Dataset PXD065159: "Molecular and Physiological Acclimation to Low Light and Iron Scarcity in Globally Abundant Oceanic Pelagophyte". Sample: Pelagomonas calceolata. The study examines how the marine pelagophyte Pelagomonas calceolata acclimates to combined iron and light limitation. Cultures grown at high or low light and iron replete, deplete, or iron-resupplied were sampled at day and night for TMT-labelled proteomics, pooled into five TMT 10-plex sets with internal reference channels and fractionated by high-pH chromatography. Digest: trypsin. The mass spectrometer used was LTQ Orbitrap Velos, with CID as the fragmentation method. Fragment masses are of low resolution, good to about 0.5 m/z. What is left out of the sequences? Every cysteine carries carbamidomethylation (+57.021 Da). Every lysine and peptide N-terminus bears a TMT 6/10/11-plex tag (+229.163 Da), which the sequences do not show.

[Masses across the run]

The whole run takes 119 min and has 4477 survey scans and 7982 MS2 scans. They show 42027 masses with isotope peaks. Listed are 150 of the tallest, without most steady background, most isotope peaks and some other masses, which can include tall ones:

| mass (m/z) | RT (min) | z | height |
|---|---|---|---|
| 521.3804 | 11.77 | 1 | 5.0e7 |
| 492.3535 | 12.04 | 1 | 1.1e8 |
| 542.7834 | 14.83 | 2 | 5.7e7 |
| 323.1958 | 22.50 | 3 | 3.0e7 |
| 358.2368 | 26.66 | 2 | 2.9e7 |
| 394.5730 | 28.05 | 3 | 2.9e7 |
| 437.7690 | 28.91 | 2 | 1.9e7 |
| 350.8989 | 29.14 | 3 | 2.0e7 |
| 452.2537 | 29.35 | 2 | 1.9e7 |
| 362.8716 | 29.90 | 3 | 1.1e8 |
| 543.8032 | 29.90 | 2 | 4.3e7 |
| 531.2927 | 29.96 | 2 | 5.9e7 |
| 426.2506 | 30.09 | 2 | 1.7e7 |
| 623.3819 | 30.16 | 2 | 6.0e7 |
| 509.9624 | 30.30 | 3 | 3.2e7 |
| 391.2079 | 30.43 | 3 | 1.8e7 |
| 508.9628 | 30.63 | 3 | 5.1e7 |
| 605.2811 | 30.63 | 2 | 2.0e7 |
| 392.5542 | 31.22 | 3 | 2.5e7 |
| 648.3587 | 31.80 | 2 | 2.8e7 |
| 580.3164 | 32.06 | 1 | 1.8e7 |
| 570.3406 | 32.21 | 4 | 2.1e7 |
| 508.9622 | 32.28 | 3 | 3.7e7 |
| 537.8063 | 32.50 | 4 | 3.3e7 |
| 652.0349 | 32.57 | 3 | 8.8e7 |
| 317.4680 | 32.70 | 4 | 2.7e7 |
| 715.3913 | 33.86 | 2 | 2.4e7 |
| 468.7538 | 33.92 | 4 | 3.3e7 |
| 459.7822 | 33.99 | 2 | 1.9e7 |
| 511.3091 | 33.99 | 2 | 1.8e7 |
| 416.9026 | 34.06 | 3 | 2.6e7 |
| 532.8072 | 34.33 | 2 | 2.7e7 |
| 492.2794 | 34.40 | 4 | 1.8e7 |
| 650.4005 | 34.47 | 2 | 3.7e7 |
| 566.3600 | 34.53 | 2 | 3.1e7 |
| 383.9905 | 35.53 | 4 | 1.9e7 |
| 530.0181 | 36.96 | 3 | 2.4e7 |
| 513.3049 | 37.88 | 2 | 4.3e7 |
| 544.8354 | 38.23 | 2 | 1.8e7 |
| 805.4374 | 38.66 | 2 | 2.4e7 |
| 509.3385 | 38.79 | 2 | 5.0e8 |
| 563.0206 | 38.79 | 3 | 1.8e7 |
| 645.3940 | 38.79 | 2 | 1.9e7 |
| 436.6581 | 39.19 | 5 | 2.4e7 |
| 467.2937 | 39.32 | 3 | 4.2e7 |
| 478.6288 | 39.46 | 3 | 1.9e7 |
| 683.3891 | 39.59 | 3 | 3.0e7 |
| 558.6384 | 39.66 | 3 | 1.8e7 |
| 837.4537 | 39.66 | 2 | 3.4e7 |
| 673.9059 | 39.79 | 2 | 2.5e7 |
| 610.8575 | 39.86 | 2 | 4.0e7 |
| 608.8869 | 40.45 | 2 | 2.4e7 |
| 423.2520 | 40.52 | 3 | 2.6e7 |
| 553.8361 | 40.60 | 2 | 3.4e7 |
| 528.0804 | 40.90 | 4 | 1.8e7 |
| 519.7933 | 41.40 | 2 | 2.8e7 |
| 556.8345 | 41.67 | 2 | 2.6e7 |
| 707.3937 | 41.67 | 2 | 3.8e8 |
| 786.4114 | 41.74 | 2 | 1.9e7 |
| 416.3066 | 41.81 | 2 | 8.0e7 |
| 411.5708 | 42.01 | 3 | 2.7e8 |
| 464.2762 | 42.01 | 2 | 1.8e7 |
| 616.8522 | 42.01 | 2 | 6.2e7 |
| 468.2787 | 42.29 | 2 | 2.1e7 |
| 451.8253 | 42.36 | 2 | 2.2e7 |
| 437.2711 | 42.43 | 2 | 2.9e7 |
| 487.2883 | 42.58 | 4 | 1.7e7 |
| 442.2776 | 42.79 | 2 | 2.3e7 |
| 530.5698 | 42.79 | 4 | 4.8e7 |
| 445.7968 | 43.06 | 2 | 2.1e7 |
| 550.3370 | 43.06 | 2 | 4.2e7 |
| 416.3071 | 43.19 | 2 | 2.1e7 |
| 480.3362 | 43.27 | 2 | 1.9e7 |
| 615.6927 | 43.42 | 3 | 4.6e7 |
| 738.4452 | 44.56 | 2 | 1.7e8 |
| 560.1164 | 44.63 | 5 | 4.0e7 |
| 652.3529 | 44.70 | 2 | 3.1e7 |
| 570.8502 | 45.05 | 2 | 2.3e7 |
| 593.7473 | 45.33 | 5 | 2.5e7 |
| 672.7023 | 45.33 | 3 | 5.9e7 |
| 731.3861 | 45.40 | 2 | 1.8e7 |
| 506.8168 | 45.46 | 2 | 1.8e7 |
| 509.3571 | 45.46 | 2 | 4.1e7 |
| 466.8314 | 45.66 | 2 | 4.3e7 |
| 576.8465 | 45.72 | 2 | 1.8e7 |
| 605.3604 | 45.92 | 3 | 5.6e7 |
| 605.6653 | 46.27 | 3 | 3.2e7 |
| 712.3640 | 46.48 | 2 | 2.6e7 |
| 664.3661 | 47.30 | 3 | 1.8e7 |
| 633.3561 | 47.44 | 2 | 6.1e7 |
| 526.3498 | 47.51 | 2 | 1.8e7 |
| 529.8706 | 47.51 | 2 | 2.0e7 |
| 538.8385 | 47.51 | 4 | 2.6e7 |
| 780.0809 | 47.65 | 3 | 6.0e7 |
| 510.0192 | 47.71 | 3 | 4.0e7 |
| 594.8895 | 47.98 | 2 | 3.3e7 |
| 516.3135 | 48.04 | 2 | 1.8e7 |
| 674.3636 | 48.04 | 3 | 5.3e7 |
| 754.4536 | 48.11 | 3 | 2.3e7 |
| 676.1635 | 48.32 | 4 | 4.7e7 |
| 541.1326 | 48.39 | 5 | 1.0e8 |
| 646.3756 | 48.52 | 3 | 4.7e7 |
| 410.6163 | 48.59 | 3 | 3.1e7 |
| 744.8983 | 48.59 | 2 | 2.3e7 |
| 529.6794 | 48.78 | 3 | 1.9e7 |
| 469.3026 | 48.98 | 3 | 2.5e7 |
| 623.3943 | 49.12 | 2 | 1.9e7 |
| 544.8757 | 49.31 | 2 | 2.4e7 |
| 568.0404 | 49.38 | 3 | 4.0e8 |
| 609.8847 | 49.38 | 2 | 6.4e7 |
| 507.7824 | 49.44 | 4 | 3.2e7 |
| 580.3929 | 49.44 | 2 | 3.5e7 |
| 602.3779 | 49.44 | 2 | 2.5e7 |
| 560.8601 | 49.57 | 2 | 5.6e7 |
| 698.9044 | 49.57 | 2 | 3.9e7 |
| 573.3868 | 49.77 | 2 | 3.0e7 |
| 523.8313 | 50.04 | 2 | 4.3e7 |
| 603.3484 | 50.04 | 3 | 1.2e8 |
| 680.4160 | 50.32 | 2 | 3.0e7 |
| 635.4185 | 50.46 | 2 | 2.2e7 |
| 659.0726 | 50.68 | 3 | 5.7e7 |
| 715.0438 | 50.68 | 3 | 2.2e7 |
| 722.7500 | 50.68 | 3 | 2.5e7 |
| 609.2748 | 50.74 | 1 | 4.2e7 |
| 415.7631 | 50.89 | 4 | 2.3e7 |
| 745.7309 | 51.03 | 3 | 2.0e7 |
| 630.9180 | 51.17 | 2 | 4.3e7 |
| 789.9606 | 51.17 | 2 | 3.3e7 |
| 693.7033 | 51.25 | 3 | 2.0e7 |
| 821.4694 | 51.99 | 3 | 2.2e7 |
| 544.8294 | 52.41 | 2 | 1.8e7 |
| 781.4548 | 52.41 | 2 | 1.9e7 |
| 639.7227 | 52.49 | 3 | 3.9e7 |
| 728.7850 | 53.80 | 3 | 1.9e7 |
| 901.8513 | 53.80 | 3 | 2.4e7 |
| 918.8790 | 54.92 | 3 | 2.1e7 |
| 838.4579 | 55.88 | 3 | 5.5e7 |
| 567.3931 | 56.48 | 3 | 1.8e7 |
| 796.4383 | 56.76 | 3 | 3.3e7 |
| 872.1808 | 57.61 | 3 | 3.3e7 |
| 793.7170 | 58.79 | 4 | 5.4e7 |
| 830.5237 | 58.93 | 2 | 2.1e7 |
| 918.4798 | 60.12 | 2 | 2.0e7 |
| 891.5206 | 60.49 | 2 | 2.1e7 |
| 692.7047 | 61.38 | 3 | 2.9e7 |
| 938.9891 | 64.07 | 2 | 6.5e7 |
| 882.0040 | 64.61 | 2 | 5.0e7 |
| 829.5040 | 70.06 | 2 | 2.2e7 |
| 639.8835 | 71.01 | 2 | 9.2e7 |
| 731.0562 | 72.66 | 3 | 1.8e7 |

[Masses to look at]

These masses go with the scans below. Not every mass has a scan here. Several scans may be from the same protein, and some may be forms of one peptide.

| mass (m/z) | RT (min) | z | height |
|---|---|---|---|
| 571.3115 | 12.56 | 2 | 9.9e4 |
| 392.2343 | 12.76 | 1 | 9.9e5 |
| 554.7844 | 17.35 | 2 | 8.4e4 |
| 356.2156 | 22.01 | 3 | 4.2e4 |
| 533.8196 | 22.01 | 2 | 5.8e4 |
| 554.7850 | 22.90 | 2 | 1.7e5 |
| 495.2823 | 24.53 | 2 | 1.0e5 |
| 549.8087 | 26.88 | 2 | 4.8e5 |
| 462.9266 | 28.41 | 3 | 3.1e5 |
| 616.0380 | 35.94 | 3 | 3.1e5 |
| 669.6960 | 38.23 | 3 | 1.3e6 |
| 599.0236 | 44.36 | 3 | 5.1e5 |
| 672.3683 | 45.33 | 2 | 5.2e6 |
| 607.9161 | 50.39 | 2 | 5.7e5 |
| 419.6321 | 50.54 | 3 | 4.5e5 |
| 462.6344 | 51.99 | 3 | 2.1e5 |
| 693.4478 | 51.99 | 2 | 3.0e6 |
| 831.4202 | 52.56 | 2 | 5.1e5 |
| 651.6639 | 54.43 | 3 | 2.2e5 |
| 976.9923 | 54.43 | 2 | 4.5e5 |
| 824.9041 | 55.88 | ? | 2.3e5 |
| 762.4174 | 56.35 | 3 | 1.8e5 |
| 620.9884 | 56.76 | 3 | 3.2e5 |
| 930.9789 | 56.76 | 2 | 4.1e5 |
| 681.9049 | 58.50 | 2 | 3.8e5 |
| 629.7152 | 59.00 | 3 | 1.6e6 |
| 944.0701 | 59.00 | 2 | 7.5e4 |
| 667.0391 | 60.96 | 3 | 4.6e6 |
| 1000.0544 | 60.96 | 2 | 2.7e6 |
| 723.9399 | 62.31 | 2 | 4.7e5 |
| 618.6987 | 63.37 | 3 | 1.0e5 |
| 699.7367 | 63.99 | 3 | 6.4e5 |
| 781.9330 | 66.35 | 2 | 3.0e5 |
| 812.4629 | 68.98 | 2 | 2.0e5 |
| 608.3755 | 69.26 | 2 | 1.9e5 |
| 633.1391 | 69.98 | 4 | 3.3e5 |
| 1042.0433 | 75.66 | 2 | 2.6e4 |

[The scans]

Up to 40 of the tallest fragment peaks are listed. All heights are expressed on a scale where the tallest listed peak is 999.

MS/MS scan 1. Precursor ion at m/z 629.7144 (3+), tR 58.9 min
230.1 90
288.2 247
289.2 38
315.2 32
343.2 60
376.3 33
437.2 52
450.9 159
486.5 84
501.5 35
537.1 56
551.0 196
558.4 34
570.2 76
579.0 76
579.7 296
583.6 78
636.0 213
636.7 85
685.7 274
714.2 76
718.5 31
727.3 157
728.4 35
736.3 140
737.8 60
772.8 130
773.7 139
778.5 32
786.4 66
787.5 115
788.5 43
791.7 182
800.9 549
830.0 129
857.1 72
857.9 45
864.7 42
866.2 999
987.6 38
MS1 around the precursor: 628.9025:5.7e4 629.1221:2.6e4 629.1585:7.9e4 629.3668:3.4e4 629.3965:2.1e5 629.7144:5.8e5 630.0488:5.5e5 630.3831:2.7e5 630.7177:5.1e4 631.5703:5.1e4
Best hit: IAKEAEGIVTELR (confidence 99%)
Protein: Uncharacterized protein (PECAL_2P17290, A0A8J2SKG1)
Ions assigned:
mz,ion
288.2,y(2)
315.2,a(1)
343.2,b(1)
450.9,b(4)^2+
486.5,b(5)^2+
551.0,b(6)^2+
579.7,b(7)^2+
636.0,b(8)^2+
685.7,b(9)^2+
736.3,b(10)^2+
772.8,y(12)^2+
787.5,y(7)
788.5,y(7) M+1
791.7,b(11)-H2O^2+
800.9,b(11)^2+
857.1,b(12)^2+
987.6,y(9)

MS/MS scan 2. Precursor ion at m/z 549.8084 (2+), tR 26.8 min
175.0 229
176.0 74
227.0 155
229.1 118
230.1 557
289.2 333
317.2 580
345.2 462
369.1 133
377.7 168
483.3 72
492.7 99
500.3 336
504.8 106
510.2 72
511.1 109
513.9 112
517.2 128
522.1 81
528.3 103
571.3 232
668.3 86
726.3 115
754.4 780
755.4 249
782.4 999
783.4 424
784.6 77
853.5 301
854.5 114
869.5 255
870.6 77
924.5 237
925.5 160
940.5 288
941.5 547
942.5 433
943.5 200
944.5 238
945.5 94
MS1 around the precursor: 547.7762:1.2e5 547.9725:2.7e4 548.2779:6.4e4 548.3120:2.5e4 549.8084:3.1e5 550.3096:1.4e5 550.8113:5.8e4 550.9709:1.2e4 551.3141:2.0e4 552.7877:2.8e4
Best hit: SPNPEVAR (confidence 98%)
Protein: AP-2 complex subunit alpha (PECAL_4P17320, A0A8J2SL67)
Ions assigned:
mz,ion
175.0,y(1)
229.1,y(2)-NH3
289.2,a(1)
317.2,b(1)
345.2,y(3)
500.3,a(3)
510.2,b(3)-H2O
528.3,b(3)
571.3,y(5)
668.3,y(6)-NH3
754.4,b(5)
755.4,b(5) M+1
782.4,y(7)
783.4,y(7) M+1
853.5,b(6)
854.5,b(6) M+1
924.5,b(7)
925.5,b(7) M+1

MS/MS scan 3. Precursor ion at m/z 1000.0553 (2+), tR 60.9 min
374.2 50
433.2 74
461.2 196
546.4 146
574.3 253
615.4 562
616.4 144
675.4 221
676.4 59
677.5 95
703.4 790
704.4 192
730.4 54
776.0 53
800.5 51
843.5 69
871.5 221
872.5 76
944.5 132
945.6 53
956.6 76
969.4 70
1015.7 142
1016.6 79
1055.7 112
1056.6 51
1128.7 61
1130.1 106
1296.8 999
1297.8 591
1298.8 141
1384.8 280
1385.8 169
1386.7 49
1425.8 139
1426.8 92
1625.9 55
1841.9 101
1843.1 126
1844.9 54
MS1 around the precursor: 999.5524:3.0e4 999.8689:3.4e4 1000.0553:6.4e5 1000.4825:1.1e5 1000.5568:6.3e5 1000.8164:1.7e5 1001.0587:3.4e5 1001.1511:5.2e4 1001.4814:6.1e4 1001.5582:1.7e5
Best hit: GSSLEPALATLDAAGVAAR (confidence 99%)
Protein: SAM domain-containing protein (PECAL_5P27680, A0A8J2SYD0)
Ions assigned:
mz,ion
374.2,b(2)
433.2,a(3)
461.2,b(3)
546.4,a(4)
574.3,b(4)
615.4,y(7)
616.4,y(7) M+1
675.4,a(5)
703.4,b(5)
704.4,b(5) M+1
730.4,y(8)
800.5,b(6)
871.5,b(7)
872.5,b(7) M+1
944.5,y(10)
945.6,y(10) M+1
956.6,a(8)
1015.7,y(11)
1016.6,y(11) M+1
1055.7,b(9)
1056.6,b(9) M+1
1296.8,y(14)
1297.8,y(14) M+1
1384.8,b(12)
1385.8,b(12) M+1
1425.8,y(15)
1426.8,y(15) M+1
1625.9,y(17)

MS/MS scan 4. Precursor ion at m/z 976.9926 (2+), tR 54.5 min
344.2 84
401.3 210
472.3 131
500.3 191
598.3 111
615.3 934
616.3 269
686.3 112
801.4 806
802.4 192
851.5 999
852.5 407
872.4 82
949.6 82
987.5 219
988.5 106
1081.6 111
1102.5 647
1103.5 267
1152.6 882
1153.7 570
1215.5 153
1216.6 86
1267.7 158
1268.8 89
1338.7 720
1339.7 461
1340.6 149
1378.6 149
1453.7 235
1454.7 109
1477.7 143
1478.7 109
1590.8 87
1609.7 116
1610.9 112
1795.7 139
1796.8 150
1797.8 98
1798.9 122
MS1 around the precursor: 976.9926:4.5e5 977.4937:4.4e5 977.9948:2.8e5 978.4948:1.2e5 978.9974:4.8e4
Best hit: NGVDADADDLYVISTR (confidence 99%)
Protein: Eukaryotic translation initiation factor 3 subunit B (PECAL_5P18040, A0A8J2SXR2)
Ions assigned:
mz,ion
344.2,b(1)
401.3,b(2)
472.3,a(3)
500.3,b(3)
598.3,b(4)-NH3
615.3,b(4)
616.3,b(4) M+1
686.3,b(5)
801.4,b(6)
802.4,b(6) M+1
851.5,y(7)
852.5,y(7) M+1
872.4,b(7)
949.6,y(8)-NH3
987.5,b(8)
988.5,b(8) M+1
1081.6,y(9)
1102.5,b(9)
1103.5,b(9) M+1
1152.6,y(10)
1153.7,y(10) M+1
1215.5,b(10)
1216.6,b(10) M+1
1267.7,y(11)
1268.8,y(11) M+1
1338.7,y(12)
1339.7,y(12) M+1
1378.6,b(11)
1453.7,y(13)
1454.7,y(13) M+1
1477.7,b(12)
1478.7,b(12) M+1
1590.8,b(13)
1609.7,y(15)
1610.9,y(15) M+1

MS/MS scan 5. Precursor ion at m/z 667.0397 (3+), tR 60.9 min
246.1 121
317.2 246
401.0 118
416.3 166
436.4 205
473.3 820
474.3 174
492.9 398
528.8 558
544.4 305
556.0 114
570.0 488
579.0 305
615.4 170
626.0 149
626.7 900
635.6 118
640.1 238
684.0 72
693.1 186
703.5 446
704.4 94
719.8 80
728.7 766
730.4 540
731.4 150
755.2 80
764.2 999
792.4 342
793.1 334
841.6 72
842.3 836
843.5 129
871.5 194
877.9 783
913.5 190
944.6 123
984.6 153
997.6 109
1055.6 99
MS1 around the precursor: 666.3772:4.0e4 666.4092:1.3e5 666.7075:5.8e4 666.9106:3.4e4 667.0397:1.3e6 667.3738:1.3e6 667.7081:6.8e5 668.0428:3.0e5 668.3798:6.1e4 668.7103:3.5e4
Same neutral mass as scan 3, in a different charge state and at about the same time. The peaks in common include that scan's b(5), b(7), b(9), y(7), y(8) and y(10).
Best hit: GSSLEPALATLDAAGVAAR (confidence 99%)
Protein: SAM domain-containing protein (PECAL_5P27680, A0A8J2SYD0)
Ions assigned:
mz,ion
246.1,y(2)
317.2,y(3)
416.3,y(4)
436.4,b(7)^2+
473.3,y(5)
474.3,y(5) M+1
492.9,b(8)^2+
528.8,b(9)^2+
544.4,y(6)
556.0,y(12)-H2O^2+
570.0,b(10)-H2O^2+
579.0,b(10)^2+
615.4,y(7)
626.7,b(11)-H2O^2+
635.6,b(11)^2+
640.1,y(14)-H2O^2+
684.0,b(12)-H2O^2+
693.1,b(12)^2+
703.5,b(5)
704.4,b(5) M+1
728.7,b(13)^2+
730.4,y(8)
731.4,y(8) M+1
755.2,b(14)-H2O^2+
764.2,b(14)^2+
792.4,b(15)^2+
842.3,b(16)^2+
871.5,b(7)
877.9,b(17)^2+
913.5,b(18)^2+
944.6,y(10)
984.6,b(8)
997.6,y(11)-H2O
1055.6,b(9)

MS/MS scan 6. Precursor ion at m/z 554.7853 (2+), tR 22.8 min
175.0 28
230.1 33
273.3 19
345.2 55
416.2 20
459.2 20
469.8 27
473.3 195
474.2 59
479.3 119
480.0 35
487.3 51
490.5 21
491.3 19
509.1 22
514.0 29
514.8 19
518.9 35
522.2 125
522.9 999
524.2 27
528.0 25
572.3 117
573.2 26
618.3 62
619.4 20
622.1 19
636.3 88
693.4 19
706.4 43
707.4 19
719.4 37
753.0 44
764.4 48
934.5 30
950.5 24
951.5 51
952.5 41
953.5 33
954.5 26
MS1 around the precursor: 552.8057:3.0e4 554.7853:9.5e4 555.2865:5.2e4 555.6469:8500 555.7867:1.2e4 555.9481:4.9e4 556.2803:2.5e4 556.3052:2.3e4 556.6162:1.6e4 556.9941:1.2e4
Best hit: DAAMTSQR (confidence 99%)
Protein: Bromo domain-containing protein (PCAL00307_LOCUS5401, A0A7S3ZPP4)
Ions assigned:
mz,ion
175.0,y(1)
345.2,b(1)
416.2,b(2)
473.3,y(4)-H2O
487.3,b(3)
491.3,y(4)
618.3,b(4)
619.4,b(4) M+1
693.4,y(6)
719.4,b(5)
764.4,y(7)
934.5,b(7)

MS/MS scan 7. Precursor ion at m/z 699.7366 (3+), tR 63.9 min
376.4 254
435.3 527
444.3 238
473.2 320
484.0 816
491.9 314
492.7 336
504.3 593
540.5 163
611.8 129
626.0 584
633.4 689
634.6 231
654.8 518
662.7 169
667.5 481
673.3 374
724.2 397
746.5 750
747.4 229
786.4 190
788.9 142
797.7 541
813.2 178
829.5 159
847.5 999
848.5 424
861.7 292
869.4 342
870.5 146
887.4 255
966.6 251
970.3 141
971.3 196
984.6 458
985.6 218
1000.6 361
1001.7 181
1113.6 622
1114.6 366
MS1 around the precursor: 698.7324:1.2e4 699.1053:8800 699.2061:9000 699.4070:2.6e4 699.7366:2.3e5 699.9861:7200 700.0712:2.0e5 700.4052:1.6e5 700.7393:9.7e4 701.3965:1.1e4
Best hit: AGDAELTLLHTLEQK (confidence 99%)
Protein: Eukaryotic translation initiation factor 3 subunit B (PECAL_5P18040, A0A8J2SXR2)
Ions assigned:
mz,ion
376.4,y(1)
435.3,b(7)-H2O^2+
444.3,b(7)^2+
473.2,b(3)
491.9,b(8)-H2O^2+
504.3,y(2)
540.5,y(7)-H2O^2+
626.0,b(10)^2+
633.4,y(3)
667.5,b(11)-H2O^2+
673.3,b(5)
746.5,y(4)
747.4,y(4) M+1
786.4,b(6)
797.7,b(13)^2+
813.2,y(12)^2+
829.5,y(5)-H2O
847.5,y(5)
848.5,y(5) M+1
861.7,b(14)^2+ or y(13)-H2O^2+
887.4,b(7)
966.6,y(6)-H2O
984.6,y(6)
985.6,y(6) M+1
1000.6,b(8)
1001.7,b(8) M+1
1113.6,b(9)
1114.6,b(9) M+1

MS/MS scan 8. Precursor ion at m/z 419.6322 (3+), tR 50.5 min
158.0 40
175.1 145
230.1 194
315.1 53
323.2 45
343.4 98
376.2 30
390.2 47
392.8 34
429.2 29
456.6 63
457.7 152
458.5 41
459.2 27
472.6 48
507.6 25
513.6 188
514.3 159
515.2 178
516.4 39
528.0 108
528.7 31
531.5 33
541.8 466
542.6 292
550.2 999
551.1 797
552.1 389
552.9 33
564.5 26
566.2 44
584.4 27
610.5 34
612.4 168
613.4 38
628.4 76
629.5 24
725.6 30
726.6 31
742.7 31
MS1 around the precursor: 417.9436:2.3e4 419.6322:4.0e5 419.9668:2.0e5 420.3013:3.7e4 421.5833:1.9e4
Best hit: LLGVLKR (confidence 99%)
Protein: Eukaryotic translation initiation factor 3 subunit B (PECAL_5P18040, A0A8J2SXR2)
Ions assigned:
mz,ion
175.1,y(1)
343.4,b(1)
456.6,b(2)
457.7,y(6)^2+
513.6,b(3)
541.8,b(6)^2+
612.4,b(4)
613.4,b(4) M+1
725.6,b(5)

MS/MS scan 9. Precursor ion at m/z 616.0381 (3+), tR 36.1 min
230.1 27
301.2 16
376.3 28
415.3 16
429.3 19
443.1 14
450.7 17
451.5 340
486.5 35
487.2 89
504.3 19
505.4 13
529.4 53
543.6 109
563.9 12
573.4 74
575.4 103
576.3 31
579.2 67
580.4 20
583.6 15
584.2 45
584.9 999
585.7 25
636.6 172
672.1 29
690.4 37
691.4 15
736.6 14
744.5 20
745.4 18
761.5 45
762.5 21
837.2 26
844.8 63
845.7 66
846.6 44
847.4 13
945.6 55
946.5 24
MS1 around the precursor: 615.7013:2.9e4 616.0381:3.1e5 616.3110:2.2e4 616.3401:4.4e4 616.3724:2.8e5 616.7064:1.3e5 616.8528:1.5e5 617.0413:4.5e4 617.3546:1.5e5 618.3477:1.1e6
Best hit: AKQDAIADAQK (confidence 99%)
Protein: Uncharacterized protein (PECAL_1P17210, A0A8J2S4Y8)
Ions assigned:
mz,ion
376.3,y(1)
451.5,b(4)^2+
487.2,b(5)^2+
504.3,y(2)
543.6,b(6)^2+
575.4,y(3)
576.3,y(3) M+1
579.2,b(7)^2+
636.6,b(8)^2+
672.1,b(9)^2+
690.4,y(4)
691.4,y(4) M+1
744.5,y(5)-NH3
761.5,y(5)
762.5,y(5) M+1
945.6,y(7)
946.5,y(7) M+1

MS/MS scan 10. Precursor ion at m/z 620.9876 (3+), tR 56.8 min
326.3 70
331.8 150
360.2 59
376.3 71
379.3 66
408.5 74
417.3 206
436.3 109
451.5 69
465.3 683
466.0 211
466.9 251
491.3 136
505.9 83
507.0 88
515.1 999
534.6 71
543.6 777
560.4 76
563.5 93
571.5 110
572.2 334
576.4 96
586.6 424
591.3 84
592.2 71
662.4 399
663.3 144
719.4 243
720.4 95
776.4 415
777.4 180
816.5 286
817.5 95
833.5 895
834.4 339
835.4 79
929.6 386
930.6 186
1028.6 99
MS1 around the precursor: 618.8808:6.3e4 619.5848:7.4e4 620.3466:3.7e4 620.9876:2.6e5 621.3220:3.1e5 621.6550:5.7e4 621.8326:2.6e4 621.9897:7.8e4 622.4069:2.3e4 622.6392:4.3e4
Best hit: CTLPDLVGGGPEFNR (confidence 99%)
Protein: anthranilate phosphoribosyltransferase (PCAL00307_LOCUS19287, A0A7S4ECN4)
Ions assigned:
mz,ion
331.8,y(5)^2+
360.2,y(6)^2+
408.5,y(8)-H2O^2+
417.3,y(8)^2+
436.3,y(3)
465.3,b(6)^2+
466.9,y(9)^2+
491.3,b(2)
505.9,b(7)-H2O^2+
515.1,b(7)^2+
534.6,b(8)-H2O^2+
543.6,b(8)^2+
572.2,b(9)^2+
576.4,a(3)
662.4,y(5)
663.3,y(5) M+1
719.4,y(6)
720.4,y(6) M+1
776.4,y(7)
777.4,y(7) M+1
816.5,b(5)
817.5,b(5) M+1
833.5,y(8)
834.4,y(8) M+1
929.6,b(6)
930.6,b(6) M+1
1028.6,b(7)

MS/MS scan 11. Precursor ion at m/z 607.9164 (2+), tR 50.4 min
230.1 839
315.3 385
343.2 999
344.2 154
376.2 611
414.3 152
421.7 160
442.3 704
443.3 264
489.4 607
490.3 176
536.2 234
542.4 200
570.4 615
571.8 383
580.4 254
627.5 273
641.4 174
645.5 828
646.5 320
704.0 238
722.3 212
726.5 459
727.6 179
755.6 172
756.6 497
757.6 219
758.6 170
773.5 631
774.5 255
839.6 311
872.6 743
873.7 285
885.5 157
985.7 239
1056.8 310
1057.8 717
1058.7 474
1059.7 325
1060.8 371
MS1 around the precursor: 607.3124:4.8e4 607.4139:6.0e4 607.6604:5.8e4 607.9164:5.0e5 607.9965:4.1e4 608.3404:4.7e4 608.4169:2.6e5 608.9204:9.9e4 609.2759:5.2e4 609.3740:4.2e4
Best hit: LVQGVLK (confidence 95%)
Protein: Bola-like protein (PECAL_3P02590, A0A8J2SN00)
Ions assigned:
mz,ion
315.3,a(1)
343.2,b(1)
376.2,y(1)
414.3,a(2)
442.3,b(2)
443.3,b(2) M+1
489.4,y(2)
490.3,y(2) M+1
542.4,a(3)
570.4,b(3)
627.5,b(4)
645.5,y(4)
646.5,y(4) M+1
726.5,b(5)
727.6,b(5) M+1
755.6,y(5)-H2O
773.5,y(5)
774.5,y(5) M+1
839.6,b(6)
872.6,y(6)
873.7,y(6) M+1

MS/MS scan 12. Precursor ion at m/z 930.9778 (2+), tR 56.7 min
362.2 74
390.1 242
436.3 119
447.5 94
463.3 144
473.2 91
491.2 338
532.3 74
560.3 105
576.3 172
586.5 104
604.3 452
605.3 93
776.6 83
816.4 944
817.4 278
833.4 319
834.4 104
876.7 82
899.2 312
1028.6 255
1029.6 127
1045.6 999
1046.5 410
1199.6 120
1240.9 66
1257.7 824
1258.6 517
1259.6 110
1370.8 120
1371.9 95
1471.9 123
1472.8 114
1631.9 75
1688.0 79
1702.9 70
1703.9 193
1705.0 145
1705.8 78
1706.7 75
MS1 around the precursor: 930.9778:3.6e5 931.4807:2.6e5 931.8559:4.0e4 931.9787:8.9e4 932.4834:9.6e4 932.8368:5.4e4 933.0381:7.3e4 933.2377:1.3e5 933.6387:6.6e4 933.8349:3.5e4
Same neutral mass as scan 10, in a different charge state and at about the same time. The peaks in common include that scan's b(2), b(5), b(7), y(3) and y(8).
Best hit: CTLPDLVGGGPEFNR (confidence 99%)
Protein: anthranilate phosphoribosyltransferase (PCAL00307_LOCUS19287, A0A7S4ECN4)
Ions assigned:
mz,ion
362.2,a(1)
390.1,b(1)
436.3,y(3)
463.3,a(2)
473.2,b(2)-H2O
491.2,b(2)
576.3,a(3)
586.5,b(3)-H2O
604.3,b(3)
605.3,b(3) M+1
816.4,b(5)
817.4,b(5) M+1
833.4,y(8)
834.4,y(8) M+1
1028.6,b(7)
1029.6,b(7) M+1
1045.6,y(10)
1046.5,y(10) M+1
1199.6,b(10)
1257.7,y(12)
1258.6,y(12) M+1
1370.8,y(13)
1371.9,y(13) M+1
1471.9,y(14)
1472.8,y(14) M+1

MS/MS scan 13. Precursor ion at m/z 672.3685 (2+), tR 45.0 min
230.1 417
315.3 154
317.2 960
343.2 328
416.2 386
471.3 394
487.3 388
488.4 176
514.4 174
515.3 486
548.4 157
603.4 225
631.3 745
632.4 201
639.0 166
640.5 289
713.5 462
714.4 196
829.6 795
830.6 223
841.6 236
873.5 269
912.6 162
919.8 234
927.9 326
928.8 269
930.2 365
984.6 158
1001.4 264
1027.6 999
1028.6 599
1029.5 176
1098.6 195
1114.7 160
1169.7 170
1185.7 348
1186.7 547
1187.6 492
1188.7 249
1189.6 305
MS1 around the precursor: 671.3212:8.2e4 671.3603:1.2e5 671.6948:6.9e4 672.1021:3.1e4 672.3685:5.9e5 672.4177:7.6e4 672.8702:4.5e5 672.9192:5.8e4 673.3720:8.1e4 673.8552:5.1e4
Best hit: LQCPLADAAR (confidence 99%)
Protein: tyrosine--tRNA ligase (PECAL_3P28380, A0A8J2SR28)
Ions assigned:
mz,ion
315.3,a(1)
317.2,y(3)
343.2,b(1)
471.3,b(2)
603.4,a(3)
631.3,b(3)
632.4,b(3) M+1
713.5,y(7)
714.4,y(7) M+1
841.6,b(5)
873.5,y(8)
912.6,b(6)
1001.4,y(9)
1027.6,b(7)
1028.6,b(7) M+1
1098.6,b(8)
1169.7,b(9)

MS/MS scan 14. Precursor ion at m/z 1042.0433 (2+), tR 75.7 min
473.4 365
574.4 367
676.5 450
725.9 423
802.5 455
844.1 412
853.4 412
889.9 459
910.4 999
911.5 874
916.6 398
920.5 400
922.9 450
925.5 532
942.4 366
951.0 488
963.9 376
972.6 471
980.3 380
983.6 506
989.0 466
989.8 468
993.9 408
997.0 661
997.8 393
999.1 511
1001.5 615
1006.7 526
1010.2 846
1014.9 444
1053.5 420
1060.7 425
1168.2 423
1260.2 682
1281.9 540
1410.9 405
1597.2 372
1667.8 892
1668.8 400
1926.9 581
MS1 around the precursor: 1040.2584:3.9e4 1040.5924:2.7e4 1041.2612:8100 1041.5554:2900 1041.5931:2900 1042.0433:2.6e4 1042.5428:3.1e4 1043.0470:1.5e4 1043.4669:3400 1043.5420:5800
Best hit: ADASVESTISSFEELLR (confidence 90%)
Protein: DUF676 domain-containing protein (PECAL_4P20770, A0A8J2WP39)
Ions assigned:
mz,ion
574.4,b(4)
802.5,b(6)
972.6,b(8)-H2O
1281.9,y(11)
1410.9,y(12)
1597.2,y(14)
1667.8,y(15)
1668.8,y(15) M+1

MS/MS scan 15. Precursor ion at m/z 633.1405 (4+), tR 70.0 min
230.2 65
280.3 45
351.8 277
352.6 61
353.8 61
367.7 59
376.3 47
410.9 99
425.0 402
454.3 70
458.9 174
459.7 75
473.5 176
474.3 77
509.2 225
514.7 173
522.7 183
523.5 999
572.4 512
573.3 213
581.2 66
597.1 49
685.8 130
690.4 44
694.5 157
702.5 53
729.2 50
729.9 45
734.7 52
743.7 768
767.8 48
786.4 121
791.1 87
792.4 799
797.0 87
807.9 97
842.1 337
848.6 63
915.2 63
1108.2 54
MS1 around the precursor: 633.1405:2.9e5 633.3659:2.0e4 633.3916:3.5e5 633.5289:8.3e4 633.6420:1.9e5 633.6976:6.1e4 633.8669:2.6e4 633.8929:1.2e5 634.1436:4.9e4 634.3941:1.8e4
Best hit: KFNPVVLIDEVDKLGR (confidence 99%)
Protein: Lon protease homolog (PECAL_1P17930, A0A8J2WEL0)
Ions assigned:
mz,ion
351.8,y(4)^2+
367.7,b(2)^2+
425.0,b(3)^2+
458.9,y(6)^2+
473.5,b(4)^2+
522.7,b(5)^2+
572.4,b(6)^2+
581.2,y(8)^2+
685.8,b(8)^2+
702.5,y(4)
743.7,y(11)^2+
807.9,b(10)^2+
848.6,b(3)

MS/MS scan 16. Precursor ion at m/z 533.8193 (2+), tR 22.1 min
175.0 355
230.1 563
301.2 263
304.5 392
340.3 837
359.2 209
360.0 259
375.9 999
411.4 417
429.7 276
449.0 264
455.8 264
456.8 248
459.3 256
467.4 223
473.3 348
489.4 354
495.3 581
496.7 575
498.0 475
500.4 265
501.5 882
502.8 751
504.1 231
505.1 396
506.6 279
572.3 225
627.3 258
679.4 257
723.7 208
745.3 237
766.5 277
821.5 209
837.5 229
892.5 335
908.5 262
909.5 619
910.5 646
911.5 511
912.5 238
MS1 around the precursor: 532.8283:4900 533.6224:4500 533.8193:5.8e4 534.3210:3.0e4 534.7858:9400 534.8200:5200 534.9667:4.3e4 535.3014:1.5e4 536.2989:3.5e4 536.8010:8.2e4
Best hit: AGHLAAAAR (confidence 99%)
Protein: Uncharacterized protein (PCAL00307_LOCUS21919, A0A7S4A815)
Ions assigned:
mz,ion
175.0,y(1)
230.1,y(5)^2+
301.2,b(1)
340.3,b(5)^2+ or b(2)-H2O
375.9,b(6)^2+
411.4,b(7)^2+
459.3,y(5)
467.4,a(3)
495.3,b(3)
572.3,y(6)
679.4,b(5)
766.5,y(8)
821.5,b(7)
892.5,b(8)

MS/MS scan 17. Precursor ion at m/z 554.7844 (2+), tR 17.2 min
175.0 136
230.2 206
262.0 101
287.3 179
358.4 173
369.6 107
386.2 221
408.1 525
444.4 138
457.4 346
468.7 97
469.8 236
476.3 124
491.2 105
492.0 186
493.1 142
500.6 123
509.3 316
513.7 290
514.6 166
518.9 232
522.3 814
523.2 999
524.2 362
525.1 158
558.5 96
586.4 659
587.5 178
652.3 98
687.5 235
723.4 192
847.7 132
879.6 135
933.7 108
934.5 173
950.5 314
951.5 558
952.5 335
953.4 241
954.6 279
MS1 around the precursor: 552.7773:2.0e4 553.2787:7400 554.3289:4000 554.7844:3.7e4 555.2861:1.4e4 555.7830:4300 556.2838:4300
Best hit: GVAETCSR (confidence 99%)
Protein: DNA-directed RNA polymerase subunit (PECAL_3P07000, A0A8J2WW44)
Ions assigned:
mz,ion
287.3,b(1)
358.4,a(2)
386.2,b(2)
457.4,b(3)
523.2,y(4)
524.2,y(4) M+1
586.4,b(4)
587.5,b(4) M+1
652.3,y(5)
687.5,b(5)
723.4,y(6)
934.5,b(7)

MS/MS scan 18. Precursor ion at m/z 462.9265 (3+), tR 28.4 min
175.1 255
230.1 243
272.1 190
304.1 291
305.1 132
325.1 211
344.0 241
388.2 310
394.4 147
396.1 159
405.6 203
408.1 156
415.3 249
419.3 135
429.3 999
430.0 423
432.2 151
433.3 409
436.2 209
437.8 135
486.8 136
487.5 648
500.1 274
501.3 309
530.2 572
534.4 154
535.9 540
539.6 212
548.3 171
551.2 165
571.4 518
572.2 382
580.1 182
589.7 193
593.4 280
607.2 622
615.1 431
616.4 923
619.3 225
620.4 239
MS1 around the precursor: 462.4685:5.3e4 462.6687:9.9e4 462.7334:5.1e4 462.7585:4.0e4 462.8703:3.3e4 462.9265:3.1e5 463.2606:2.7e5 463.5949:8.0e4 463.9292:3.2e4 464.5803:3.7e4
Best hit: NADREALAAAR (confidence 95%)
Protein: C2 domain-containing protein (PECAL_1P19660, A0A8J2SGA6)
Ions assigned:
mz,ion
175.1,y(1)
388.2,y(4)
408.1,b(5)^2+
415.3,b(2)
429.3,y(8)^2+
486.8,y(9)^2+
501.3,y(5)
530.2,b(3)
535.9,b(8)^2+
571.4,b(9)^2+
607.2,b(10)^2+

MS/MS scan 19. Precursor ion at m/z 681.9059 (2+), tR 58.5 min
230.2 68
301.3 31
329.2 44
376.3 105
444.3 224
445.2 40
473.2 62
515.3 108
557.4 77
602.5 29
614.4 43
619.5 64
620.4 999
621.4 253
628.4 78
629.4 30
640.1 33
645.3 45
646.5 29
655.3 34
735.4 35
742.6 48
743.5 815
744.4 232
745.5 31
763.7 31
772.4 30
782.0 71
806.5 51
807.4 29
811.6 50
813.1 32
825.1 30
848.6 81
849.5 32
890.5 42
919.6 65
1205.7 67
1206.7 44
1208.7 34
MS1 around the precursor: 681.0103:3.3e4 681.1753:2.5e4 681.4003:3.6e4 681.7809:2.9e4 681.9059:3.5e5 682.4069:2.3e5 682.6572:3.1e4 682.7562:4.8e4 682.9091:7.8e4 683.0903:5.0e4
Best hit: VDIADPFK (confidence 99%)
Protein: Lon protease homolog (PECAL_1P17930, A0A8J2WEL0)
Ions assigned:
mz,ion
301.3,a(1)
329.2,b(1)
376.3,y(1)
444.3,b(2)
445.2,b(2) M+1
557.4,b(3)
602.5,y(3)-H2O
620.4,y(3)
621.4,y(3) M+1
628.4,b(4)
629.4,b(4) M+1
735.4,y(4)
743.5,b(5)
744.4,b(5) M+1
806.5,y(5)
807.4,y(5) M+1
919.6,y(6)

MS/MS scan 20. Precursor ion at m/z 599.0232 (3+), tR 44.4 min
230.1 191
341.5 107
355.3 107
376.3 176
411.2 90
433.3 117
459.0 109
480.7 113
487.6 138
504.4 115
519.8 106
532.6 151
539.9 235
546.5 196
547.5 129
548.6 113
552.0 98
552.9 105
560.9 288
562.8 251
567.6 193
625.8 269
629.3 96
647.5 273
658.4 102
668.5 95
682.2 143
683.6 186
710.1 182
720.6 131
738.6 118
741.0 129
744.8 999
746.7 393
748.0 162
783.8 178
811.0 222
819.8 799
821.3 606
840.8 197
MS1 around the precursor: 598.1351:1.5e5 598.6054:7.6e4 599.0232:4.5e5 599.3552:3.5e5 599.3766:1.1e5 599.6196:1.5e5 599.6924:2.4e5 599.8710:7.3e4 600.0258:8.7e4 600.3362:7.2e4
Best hit: AEKEGFELGK (confidence 99%)
Protein: Dihydrolipoyl dehydrogenase (PCAL00307_LOCUS6399, A0A7S4E5Q0)
Ions assigned:
mz,ion
376.3,y(1)
433.3,y(2)
459.0,b(4)^2+
487.6,b(5)^2+
546.5,y(3)
552.0,b(6)-H2O^2+
560.9,b(6)^2+
658.4,y(4)-NH3
682.2,b(8)^2+
683.6,y(8)^2+
748.0,y(9)^2+

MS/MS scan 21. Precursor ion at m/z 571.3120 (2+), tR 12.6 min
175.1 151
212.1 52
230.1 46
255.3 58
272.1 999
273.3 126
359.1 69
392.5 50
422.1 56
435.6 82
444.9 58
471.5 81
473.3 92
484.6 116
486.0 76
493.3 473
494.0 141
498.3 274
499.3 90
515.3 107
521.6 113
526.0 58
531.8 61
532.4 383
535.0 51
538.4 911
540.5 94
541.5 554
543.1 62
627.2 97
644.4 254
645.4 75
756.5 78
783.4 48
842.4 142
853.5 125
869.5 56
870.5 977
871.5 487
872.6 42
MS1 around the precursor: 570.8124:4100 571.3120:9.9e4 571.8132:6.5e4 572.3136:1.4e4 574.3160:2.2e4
Best hit: EREPEPR (confidence 95%)
Protein: RRM domain-containing protein (PECAL_2P02320, A0A8J2SCQ1)
Ions assigned:
mz,ion
175.1,y(1)
272.1,y(2)
359.1,b(1)
498.3,b(2)-NH3 or y(4)
515.3,b(2)
627.2,y(5)
644.4,b(3)
645.4,b(3) M+1
783.4,y(6)
842.4,a(5)
870.5,b(5)
871.5,b(5) M+1

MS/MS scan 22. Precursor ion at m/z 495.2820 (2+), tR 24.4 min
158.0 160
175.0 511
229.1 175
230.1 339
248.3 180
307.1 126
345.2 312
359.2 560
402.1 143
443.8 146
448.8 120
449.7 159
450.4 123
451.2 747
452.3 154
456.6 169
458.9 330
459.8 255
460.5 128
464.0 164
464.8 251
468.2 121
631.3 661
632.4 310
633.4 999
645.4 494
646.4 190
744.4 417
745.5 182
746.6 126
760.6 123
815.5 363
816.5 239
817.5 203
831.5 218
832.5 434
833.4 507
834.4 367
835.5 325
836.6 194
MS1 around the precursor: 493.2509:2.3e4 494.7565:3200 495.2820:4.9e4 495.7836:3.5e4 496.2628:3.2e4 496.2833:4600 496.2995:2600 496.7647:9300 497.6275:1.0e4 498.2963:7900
Best hit: DGTQIAR (confidence 65%)
Protein: Uncharacterized protein (PCAL00307_LOCUS9012, A0A7S3ZTM3), if the peptide is right
Ions assigned:
mz,ion
175.0,y(1)
229.1,y(2)-NH3
345.2,b(1)
359.2,y(3)
402.1,b(2)
631.3,b(4)
632.4,b(4) M+1
645.4,y(6)
646.4,y(6) M+1
744.4,b(5)
745.5,b(5) M+1
815.5,b(6)
816.5,b(6) M+1

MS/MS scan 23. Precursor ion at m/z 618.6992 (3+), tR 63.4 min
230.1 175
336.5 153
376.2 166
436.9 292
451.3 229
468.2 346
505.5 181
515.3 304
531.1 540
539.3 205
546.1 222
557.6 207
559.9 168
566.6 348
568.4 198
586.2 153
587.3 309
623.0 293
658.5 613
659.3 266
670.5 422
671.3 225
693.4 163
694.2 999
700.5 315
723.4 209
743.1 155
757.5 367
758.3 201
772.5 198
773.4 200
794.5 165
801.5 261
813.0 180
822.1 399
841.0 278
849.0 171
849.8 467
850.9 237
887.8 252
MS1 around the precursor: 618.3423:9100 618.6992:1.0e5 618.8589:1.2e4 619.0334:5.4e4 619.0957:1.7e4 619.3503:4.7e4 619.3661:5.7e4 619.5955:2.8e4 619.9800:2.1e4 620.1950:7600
Best hit: AVDRFIEALAAPPVR (confidence 99%)
Protein: EF-hand domain-containing protein (PECAL_4P09200, A0A8J2SIX3)
Ions assigned:
mz,ion
336.5,b(4)^2+
451.3,y(4)-NH3
468.2,y(4)
515.3,b(3)
531.1,b(7)^2+
539.3,y(5)
566.6,b(8)^2+
623.0,b(9)^2+
658.5,b(10)^2+
670.5,y(12)^2+
694.2,b(11)^2+
723.4,y(7)
794.5,y(8)
841.0,b(14)^2+

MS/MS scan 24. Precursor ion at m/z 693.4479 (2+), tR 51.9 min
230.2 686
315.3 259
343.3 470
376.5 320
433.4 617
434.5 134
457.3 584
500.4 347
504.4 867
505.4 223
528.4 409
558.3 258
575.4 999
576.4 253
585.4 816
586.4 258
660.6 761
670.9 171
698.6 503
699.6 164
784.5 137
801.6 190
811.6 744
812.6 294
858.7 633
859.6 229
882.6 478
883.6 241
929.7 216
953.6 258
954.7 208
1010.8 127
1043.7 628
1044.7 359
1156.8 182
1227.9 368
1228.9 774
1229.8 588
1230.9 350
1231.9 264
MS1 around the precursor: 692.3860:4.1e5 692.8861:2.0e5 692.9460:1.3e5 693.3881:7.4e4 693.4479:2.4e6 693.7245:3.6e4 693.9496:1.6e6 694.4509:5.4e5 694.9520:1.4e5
Best hit: INAGLLAAGK (confidence 99%)
Protein: subtilisin (PECAL_3P14610, A0A8J2SES2)
Ions assigned:
mz,ion
315.3,a(1)
343.3,b(1)
376.5,y(1)
433.4,y(2)
434.5,y(2) M+1
457.3,b(2)
500.4,a(3)
504.4,y(3)
505.4,y(3) M+1
528.4,b(3)
558.3,y(4)-NH3
575.4,y(4)
576.4,y(4) M+1
585.4,b(4)
586.4,b(4) M+1
698.6,b(5)
699.6,b(5) M+1
784.5,y(6)-NH3
801.6,y(6)
811.6,b(6)
812.6,b(6) M+1
858.7,y(7)
859.6,y(7) M+1
882.6,b(7)
883.6,b(7) M+1
929.7,y(8)
953.6,b(8)
1010.8,b(9)
1043.7,y(9)
1044.7,y(9) M+1

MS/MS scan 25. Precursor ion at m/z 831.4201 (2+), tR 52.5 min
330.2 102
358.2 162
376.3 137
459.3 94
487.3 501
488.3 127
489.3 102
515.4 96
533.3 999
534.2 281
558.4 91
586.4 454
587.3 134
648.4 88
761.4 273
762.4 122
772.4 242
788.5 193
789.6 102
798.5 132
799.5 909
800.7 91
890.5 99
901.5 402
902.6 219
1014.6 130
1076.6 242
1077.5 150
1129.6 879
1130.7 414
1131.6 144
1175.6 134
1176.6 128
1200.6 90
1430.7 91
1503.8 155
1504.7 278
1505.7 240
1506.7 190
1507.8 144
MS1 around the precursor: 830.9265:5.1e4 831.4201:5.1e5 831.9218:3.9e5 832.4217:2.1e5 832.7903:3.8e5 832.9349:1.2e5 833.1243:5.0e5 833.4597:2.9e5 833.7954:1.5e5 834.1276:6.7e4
Best hit: GAEVWELDATEGR (confidence 99%)
Protein: EF-hand domain-containing protein (PECAL_4P09200, A0A8J2SIX3)
Ions assigned:
mz,ion
330.2,a(2)
358.2,b(2)
459.3,a(3)
487.3,b(3)
488.3,b(3) M+1
533.3,y(5)
534.2,y(5) M+1
558.4,a(4)
586.4,b(4)
587.3,b(4) M+1
648.4,y(6)
761.4,y(7)
762.4,y(7) M+1
772.4,b(5)
890.5,y(8)
901.5,b(6)
902.6,b(6) M+1
1014.6,b(7)
1076.6,y(9)
1077.5,y(9) M+1
1129.6,b(8)
1130.7,b(8) M+1
1175.6,y(10)
1200.6,b(9)
1430.7,b(11)

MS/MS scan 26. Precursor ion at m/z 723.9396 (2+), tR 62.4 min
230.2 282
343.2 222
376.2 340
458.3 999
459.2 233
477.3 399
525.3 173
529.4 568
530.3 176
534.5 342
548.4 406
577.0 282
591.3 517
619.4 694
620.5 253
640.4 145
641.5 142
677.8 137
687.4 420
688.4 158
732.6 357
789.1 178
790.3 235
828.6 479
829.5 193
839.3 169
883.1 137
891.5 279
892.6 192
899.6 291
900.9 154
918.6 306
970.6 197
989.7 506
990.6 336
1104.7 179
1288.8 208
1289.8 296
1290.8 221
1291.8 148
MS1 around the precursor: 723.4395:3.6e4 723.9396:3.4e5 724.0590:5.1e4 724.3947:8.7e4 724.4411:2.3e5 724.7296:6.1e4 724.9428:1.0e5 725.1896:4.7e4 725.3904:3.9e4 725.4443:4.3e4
Best hit: LDAWIAATK (confidence 99%)
Protein: anthranilate phosphoribosyltransferase (PCAL00307_LOCUS19287, A0A7S4ECN4)
Ions assigned:
mz,ion
343.2,b(1)
376.2,y(1)
458.3,b(2)
459.2,b(2) M+1
477.3,y(2)
529.4,b(3)
548.4,y(3)
619.4,y(4)
620.5,y(4) M+1
732.6,y(5)
828.6,b(5)
829.5,b(5) M+1
899.6,b(6)
918.6,y(6)
970.6,b(7)
989.7,y(7)
990.6,y(7) M+1
1104.7,y(8)

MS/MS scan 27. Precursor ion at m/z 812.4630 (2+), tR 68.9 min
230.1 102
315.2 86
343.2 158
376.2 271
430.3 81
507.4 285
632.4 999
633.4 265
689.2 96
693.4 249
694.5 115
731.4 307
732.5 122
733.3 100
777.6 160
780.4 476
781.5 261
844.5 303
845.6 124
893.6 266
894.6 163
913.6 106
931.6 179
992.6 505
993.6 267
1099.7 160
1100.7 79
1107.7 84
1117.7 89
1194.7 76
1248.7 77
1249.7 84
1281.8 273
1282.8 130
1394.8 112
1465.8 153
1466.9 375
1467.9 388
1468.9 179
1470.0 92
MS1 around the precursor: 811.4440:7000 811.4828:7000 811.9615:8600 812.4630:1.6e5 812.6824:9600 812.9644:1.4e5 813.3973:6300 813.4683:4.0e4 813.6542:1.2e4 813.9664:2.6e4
Best hit: LSSDVLSWMK (confidence 99%)
Protein: Uncharacterized protein (PECAL_5P11220, A0A8J2SYX9)
Ions assigned:
mz,ion
315.2,a(1)
343.2,b(1)
376.2,y(1)
430.3,b(2)
507.4,y(2)
632.4,b(4)
633.4,b(4) M+1
693.4,y(3)
694.5,y(3) M+1
731.4,b(5)
732.5,b(5) M+1
780.4,y(4)
781.5,y(4) M+1
844.5,b(6)
845.6,b(6) M+1
893.6,y(5)
894.6,y(5) M+1
913.6,b(7)-H2O
931.6,b(7)
992.6,y(6)
993.6,y(6) M+1
1099.7,b(8)-H2O
1100.7,b(8)-H2O M+1
1107.7,y(7)
1117.7,b(8)
1194.7,y(8)
1248.7,b(9)
1281.8,y(9)
1282.8,y(9) M+1

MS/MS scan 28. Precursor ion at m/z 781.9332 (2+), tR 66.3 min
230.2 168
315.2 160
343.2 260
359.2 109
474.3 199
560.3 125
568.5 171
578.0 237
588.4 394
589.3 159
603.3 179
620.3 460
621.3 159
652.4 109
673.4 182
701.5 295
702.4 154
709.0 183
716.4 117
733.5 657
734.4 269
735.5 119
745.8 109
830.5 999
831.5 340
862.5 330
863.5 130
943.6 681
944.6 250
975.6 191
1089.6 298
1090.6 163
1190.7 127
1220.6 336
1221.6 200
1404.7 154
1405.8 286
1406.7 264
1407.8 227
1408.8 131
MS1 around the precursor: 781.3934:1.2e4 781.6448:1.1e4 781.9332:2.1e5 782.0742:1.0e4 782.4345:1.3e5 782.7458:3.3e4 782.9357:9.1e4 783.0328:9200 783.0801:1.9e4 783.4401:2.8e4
Best hit: LMNIELPFNSR (confidence 99%)
Protein: Uncharacterized protein (PECAL_1P17210, A0A8J2S4Y8)
Ions assigned:
mz,ion
315.2,a(1)
343.2,b(1)
359.2,y(3)-NH3
474.3,b(2)
560.3,a(3)
588.4,b(3)
589.3,b(3) M+1
603.3,y(5)-NH3
620.3,y(5)
621.3,y(5) M+1
673.4,a(4)
701.5,b(4)
702.4,b(4) M+1
716.4,y(6)-NH3
733.5,y(6)
734.4,y(6) M+1
830.5,b(5)
831.5,b(5) M+1
862.5,y(7)
863.5,y(7) M+1
943.6,b(6)
944.6,b(6) M+1
975.6,y(8)
1089.6,y(9)
1090.6,y(9) M+1
1220.6,y(10)
1221.6,y(10) M+1

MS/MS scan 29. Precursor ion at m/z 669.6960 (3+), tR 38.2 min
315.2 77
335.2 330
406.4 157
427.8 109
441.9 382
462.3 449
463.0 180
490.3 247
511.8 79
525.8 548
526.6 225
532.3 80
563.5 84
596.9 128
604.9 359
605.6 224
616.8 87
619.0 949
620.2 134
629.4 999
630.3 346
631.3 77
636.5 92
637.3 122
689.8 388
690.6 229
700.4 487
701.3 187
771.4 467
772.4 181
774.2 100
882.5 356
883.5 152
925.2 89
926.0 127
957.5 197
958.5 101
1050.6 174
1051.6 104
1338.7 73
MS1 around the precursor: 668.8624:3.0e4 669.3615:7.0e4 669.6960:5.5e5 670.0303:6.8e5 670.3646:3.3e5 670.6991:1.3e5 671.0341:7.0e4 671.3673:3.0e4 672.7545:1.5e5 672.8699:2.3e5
Best hit: ARPDAAAPAWAAPAQASR (confidence 99%)
Protein: tyrosine--tRNA ligase (PECAL_3P28380, A0A8J2SR28)
Ions assigned:
mz,ion
335.2,b(4)^2+
406.4,b(6)^2+
441.9,b(7)^2+
490.3,b(8)^2+
525.8,b(9)^2+
532.3,y(5)
563.5,y(11)^2+
619.0,b(10)^2+
629.4,y(6)
630.3,y(6) M+1
689.8,b(12)^2+
700.4,y(7)
701.3,y(7) M+1
771.4,y(8)
772.4,y(8) M+1
774.2,b(14)^2+
882.5,b(7)
883.5,b(7) M+1
957.5,y(9)
958.5,y(9) M+1
1050.6,b(9)
1051.6,b(9) M+1
1338.7,y(14)

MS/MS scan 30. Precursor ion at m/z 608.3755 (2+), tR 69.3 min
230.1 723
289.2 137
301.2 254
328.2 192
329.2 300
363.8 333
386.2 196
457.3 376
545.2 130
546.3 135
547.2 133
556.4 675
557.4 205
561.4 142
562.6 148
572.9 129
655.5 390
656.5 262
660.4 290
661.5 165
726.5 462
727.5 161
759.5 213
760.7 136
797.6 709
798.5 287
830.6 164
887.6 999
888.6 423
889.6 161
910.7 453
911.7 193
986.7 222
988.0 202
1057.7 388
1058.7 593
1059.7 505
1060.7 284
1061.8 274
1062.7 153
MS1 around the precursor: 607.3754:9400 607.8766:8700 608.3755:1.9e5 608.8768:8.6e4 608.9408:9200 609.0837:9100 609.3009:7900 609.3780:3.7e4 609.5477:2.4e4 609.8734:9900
Best hit: VGAVVAALMR (confidence 99%)
Protein: tyrosine--tRNA ligase (PECAL_3P28380, A0A8J2SR28)
Ions assigned:
mz,ion
289.2,y(2)-NH3
301.2,a(1)
329.2,b(1)
386.2,b(2)
457.3,b(3)
556.4,b(4)
557.4,b(4) M+1
561.4,y(5)
655.5,b(5)
660.4,y(6)
661.5,y(6) M+1
726.5,b(6)
727.5,b(6) M+1
759.5,y(7)
760.7,y(7) M+1
797.6,b(7)
798.5,b(7) M+1
830.6,y(8)
887.6,y(9)
888.6,y(9) M+1
910.7,b(8)
911.7,b(8) M+1

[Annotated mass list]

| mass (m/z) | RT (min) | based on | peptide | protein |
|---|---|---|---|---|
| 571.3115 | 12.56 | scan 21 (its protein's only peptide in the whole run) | EREPEPR | RRM domain-containing protein (A0A8J2SCQ1) (rests on one peptide) |
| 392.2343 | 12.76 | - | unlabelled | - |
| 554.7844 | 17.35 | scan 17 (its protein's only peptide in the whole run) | GVAETCSR | DNA-directed RNA polymerase subunit (A0A8J2WW44) (rests on one peptide) |
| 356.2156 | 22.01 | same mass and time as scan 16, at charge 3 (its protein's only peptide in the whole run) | AGHLAAAAR | Uncharacterized protein (A0A7S4A815) (rests on one peptide) |
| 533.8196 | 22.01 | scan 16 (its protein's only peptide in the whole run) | AGHLAAAAR | Uncharacterized protein (A0A7S4A815) (rests on one peptide) |
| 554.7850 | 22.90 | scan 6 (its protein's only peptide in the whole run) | DAAMTSQR | Bromo domain-containing protein (A0A7S3ZPP4) (rests on one peptide) |
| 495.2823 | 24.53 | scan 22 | DGTQIAR (uncertain) | Uncharacterized protein (A0A7S3ZTM3), if the peptide is right |
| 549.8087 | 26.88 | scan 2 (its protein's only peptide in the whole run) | SPNPEVAR | AP-2 complex subunit alpha (A0A8J2SL67) (rests on one peptide) |
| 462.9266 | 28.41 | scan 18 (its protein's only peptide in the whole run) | NADREALAAAR | C2 domain-containing protein (A0A8J2SGA6) (rests on one peptide) |
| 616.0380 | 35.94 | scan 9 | AKQDAIADAQK | Uncharacterized protein (A0A8J2S4Y8) |
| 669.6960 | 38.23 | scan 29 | ARPDAAAPAWAAPAQASR | tyrosine--tRNA ligase (A0A8J2SR28) |
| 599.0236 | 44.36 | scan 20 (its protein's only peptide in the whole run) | AEKEGFELGK | Dihydrolipoyl dehydrogenase (A0A7S4E5Q0) (rests on one peptide) |
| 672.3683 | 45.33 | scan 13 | LQCPLADAAR | tyrosine--tRNA ligase (A0A8J2SR28) |
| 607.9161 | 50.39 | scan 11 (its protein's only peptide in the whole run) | LVQGVLK | Bola-like protein (A0A8J2SN00) (rests on one peptide) |
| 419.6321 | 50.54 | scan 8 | LLGVLKR | Eukaryotic translation initiation factor 3 subunit B (A0A8J2SXR2) |
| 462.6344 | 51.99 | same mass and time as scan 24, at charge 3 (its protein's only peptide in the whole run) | INAGLLAAGK | subtilisin (A0A8J2SES2) (rests on one peptide) |
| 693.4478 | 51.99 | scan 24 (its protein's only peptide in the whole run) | INAGLLAAGK | subtilisin (A0A8J2SES2) (rests on one peptide) |
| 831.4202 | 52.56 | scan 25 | GAEVWELDATEGR | EF-hand domain-containing protein (A0A8J2SIX3) |
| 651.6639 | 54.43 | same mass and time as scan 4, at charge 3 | NGVDADADDLYVISTR | Eukaryotic translation initiation factor 3 subunit B (A0A8J2SXR2) |
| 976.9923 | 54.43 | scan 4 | NGVDADADDLYVISTR | Eukaryotic translation initiation factor 3 subunit B (A0A8J2SXR2) |
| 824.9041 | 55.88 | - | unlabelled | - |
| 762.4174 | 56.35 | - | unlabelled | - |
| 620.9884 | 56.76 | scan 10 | CTLPDLVGGGPEFNR | anthranilate phosphoribosyltransferase (A0A7S4ECN4) |
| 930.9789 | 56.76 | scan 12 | CTLPDLVGGGPEFNR | anthranilate phosphoribosyltransferase (A0A7S4ECN4) |
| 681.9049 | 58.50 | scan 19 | VDIADPFK | Lon protease homolog (A0A8J2WEL0) |
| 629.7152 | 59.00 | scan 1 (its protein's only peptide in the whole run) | IAKEAEGIVTELR | Uncharacterized protein (A0A8J2SKG1) (rests on one peptide) |
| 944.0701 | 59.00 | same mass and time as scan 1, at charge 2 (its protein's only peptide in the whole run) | IAKEAEGIVTELR | Uncharacterized protein (A0A8J2SKG1) (rests on one peptide) |
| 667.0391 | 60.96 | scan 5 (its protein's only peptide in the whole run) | GSSLEPALATLDAAGVAAR | SAM domain-containing protein (A0A8J2SYD0) (rests on one peptide) |
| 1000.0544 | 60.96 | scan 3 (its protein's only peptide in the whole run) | GSSLEPALATLDAAGVAAR | SAM domain-containing protein (A0A8J2SYD0) (rests on one peptide) |
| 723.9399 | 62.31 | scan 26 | LDAWIAATK | anthranilate phosphoribosyltransferase (A0A7S4ECN4) |
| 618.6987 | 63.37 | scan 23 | AVDRFIEALAAPPVR | EF-hand domain-containing protein (A0A8J2SIX3) |
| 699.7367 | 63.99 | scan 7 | AGDAELTLLHTLEQK | Eukaryotic translation initiation factor 3 subunit B (A0A8J2SXR2) |
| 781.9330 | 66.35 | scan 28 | LMNIELPFNSR | Uncharacterized protein (A0A8J2S4Y8) |
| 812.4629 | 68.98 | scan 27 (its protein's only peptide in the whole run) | LSSDVLSWMK | Uncharacterized protein (A0A8J2SYX9) (rests on one peptide) |
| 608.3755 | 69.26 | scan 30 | VGAVVAALMR | tyrosine--tRNA ligase (A0A8J2SR28) |
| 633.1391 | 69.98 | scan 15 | KFNPVVLIDEVDKLGR | Lon protease homolog (A0A8J2WEL0) |
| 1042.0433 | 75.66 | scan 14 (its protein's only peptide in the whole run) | ADASVESTISSFEELLR | DUF676 domain-containing protein (A0A8J2WP39) (rests on one peptide) |

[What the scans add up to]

- Scans 4, 7 and 8: 3 peptides of Eukaryotic translation initiation factor 3 subunit B (PECAL_5P18040, A0A8J2SXR2). These scans cover residues 59-65, 479-493 and 670-685 of its 821 residues.
- Scans 9 and 28: 2 peptides of Uncharacterized protein (PECAL_1P17210, A0A8J2S4Y8). These scans cover residues 299-309 and 820-830 of its 830 residues.
- Scans 10, 12 and 26: 2 peptides of anthranilate phosphoribosyltransferase (PCAL00307_LOCUS19287, A0A7S4ECN4). These scans cover residues 303-317 and 385-393 of its 397 residues.
- Scans 13, 29 and 30: 3 peptides of tyrosine--tRNA ligase (PECAL_3P28380, A0A8J2SR28). These scans cover residues 391-408, 436-445 and 557-566 of its 762 residues.
- Scans 15 and 19: 2 peptides of Lon protease homolog (PECAL_1P17930, A0A8J2WEL0). These scans cover residues 262-269 and 539-554 of its 911 residues.
- Scans 23 and 25: 2 peptides of EF-hand domain-containing protein (PECAL_4P09200, A0A8J2SIX3). These scans cover residues 208-222 and 1315-1327 of its 2382 residues.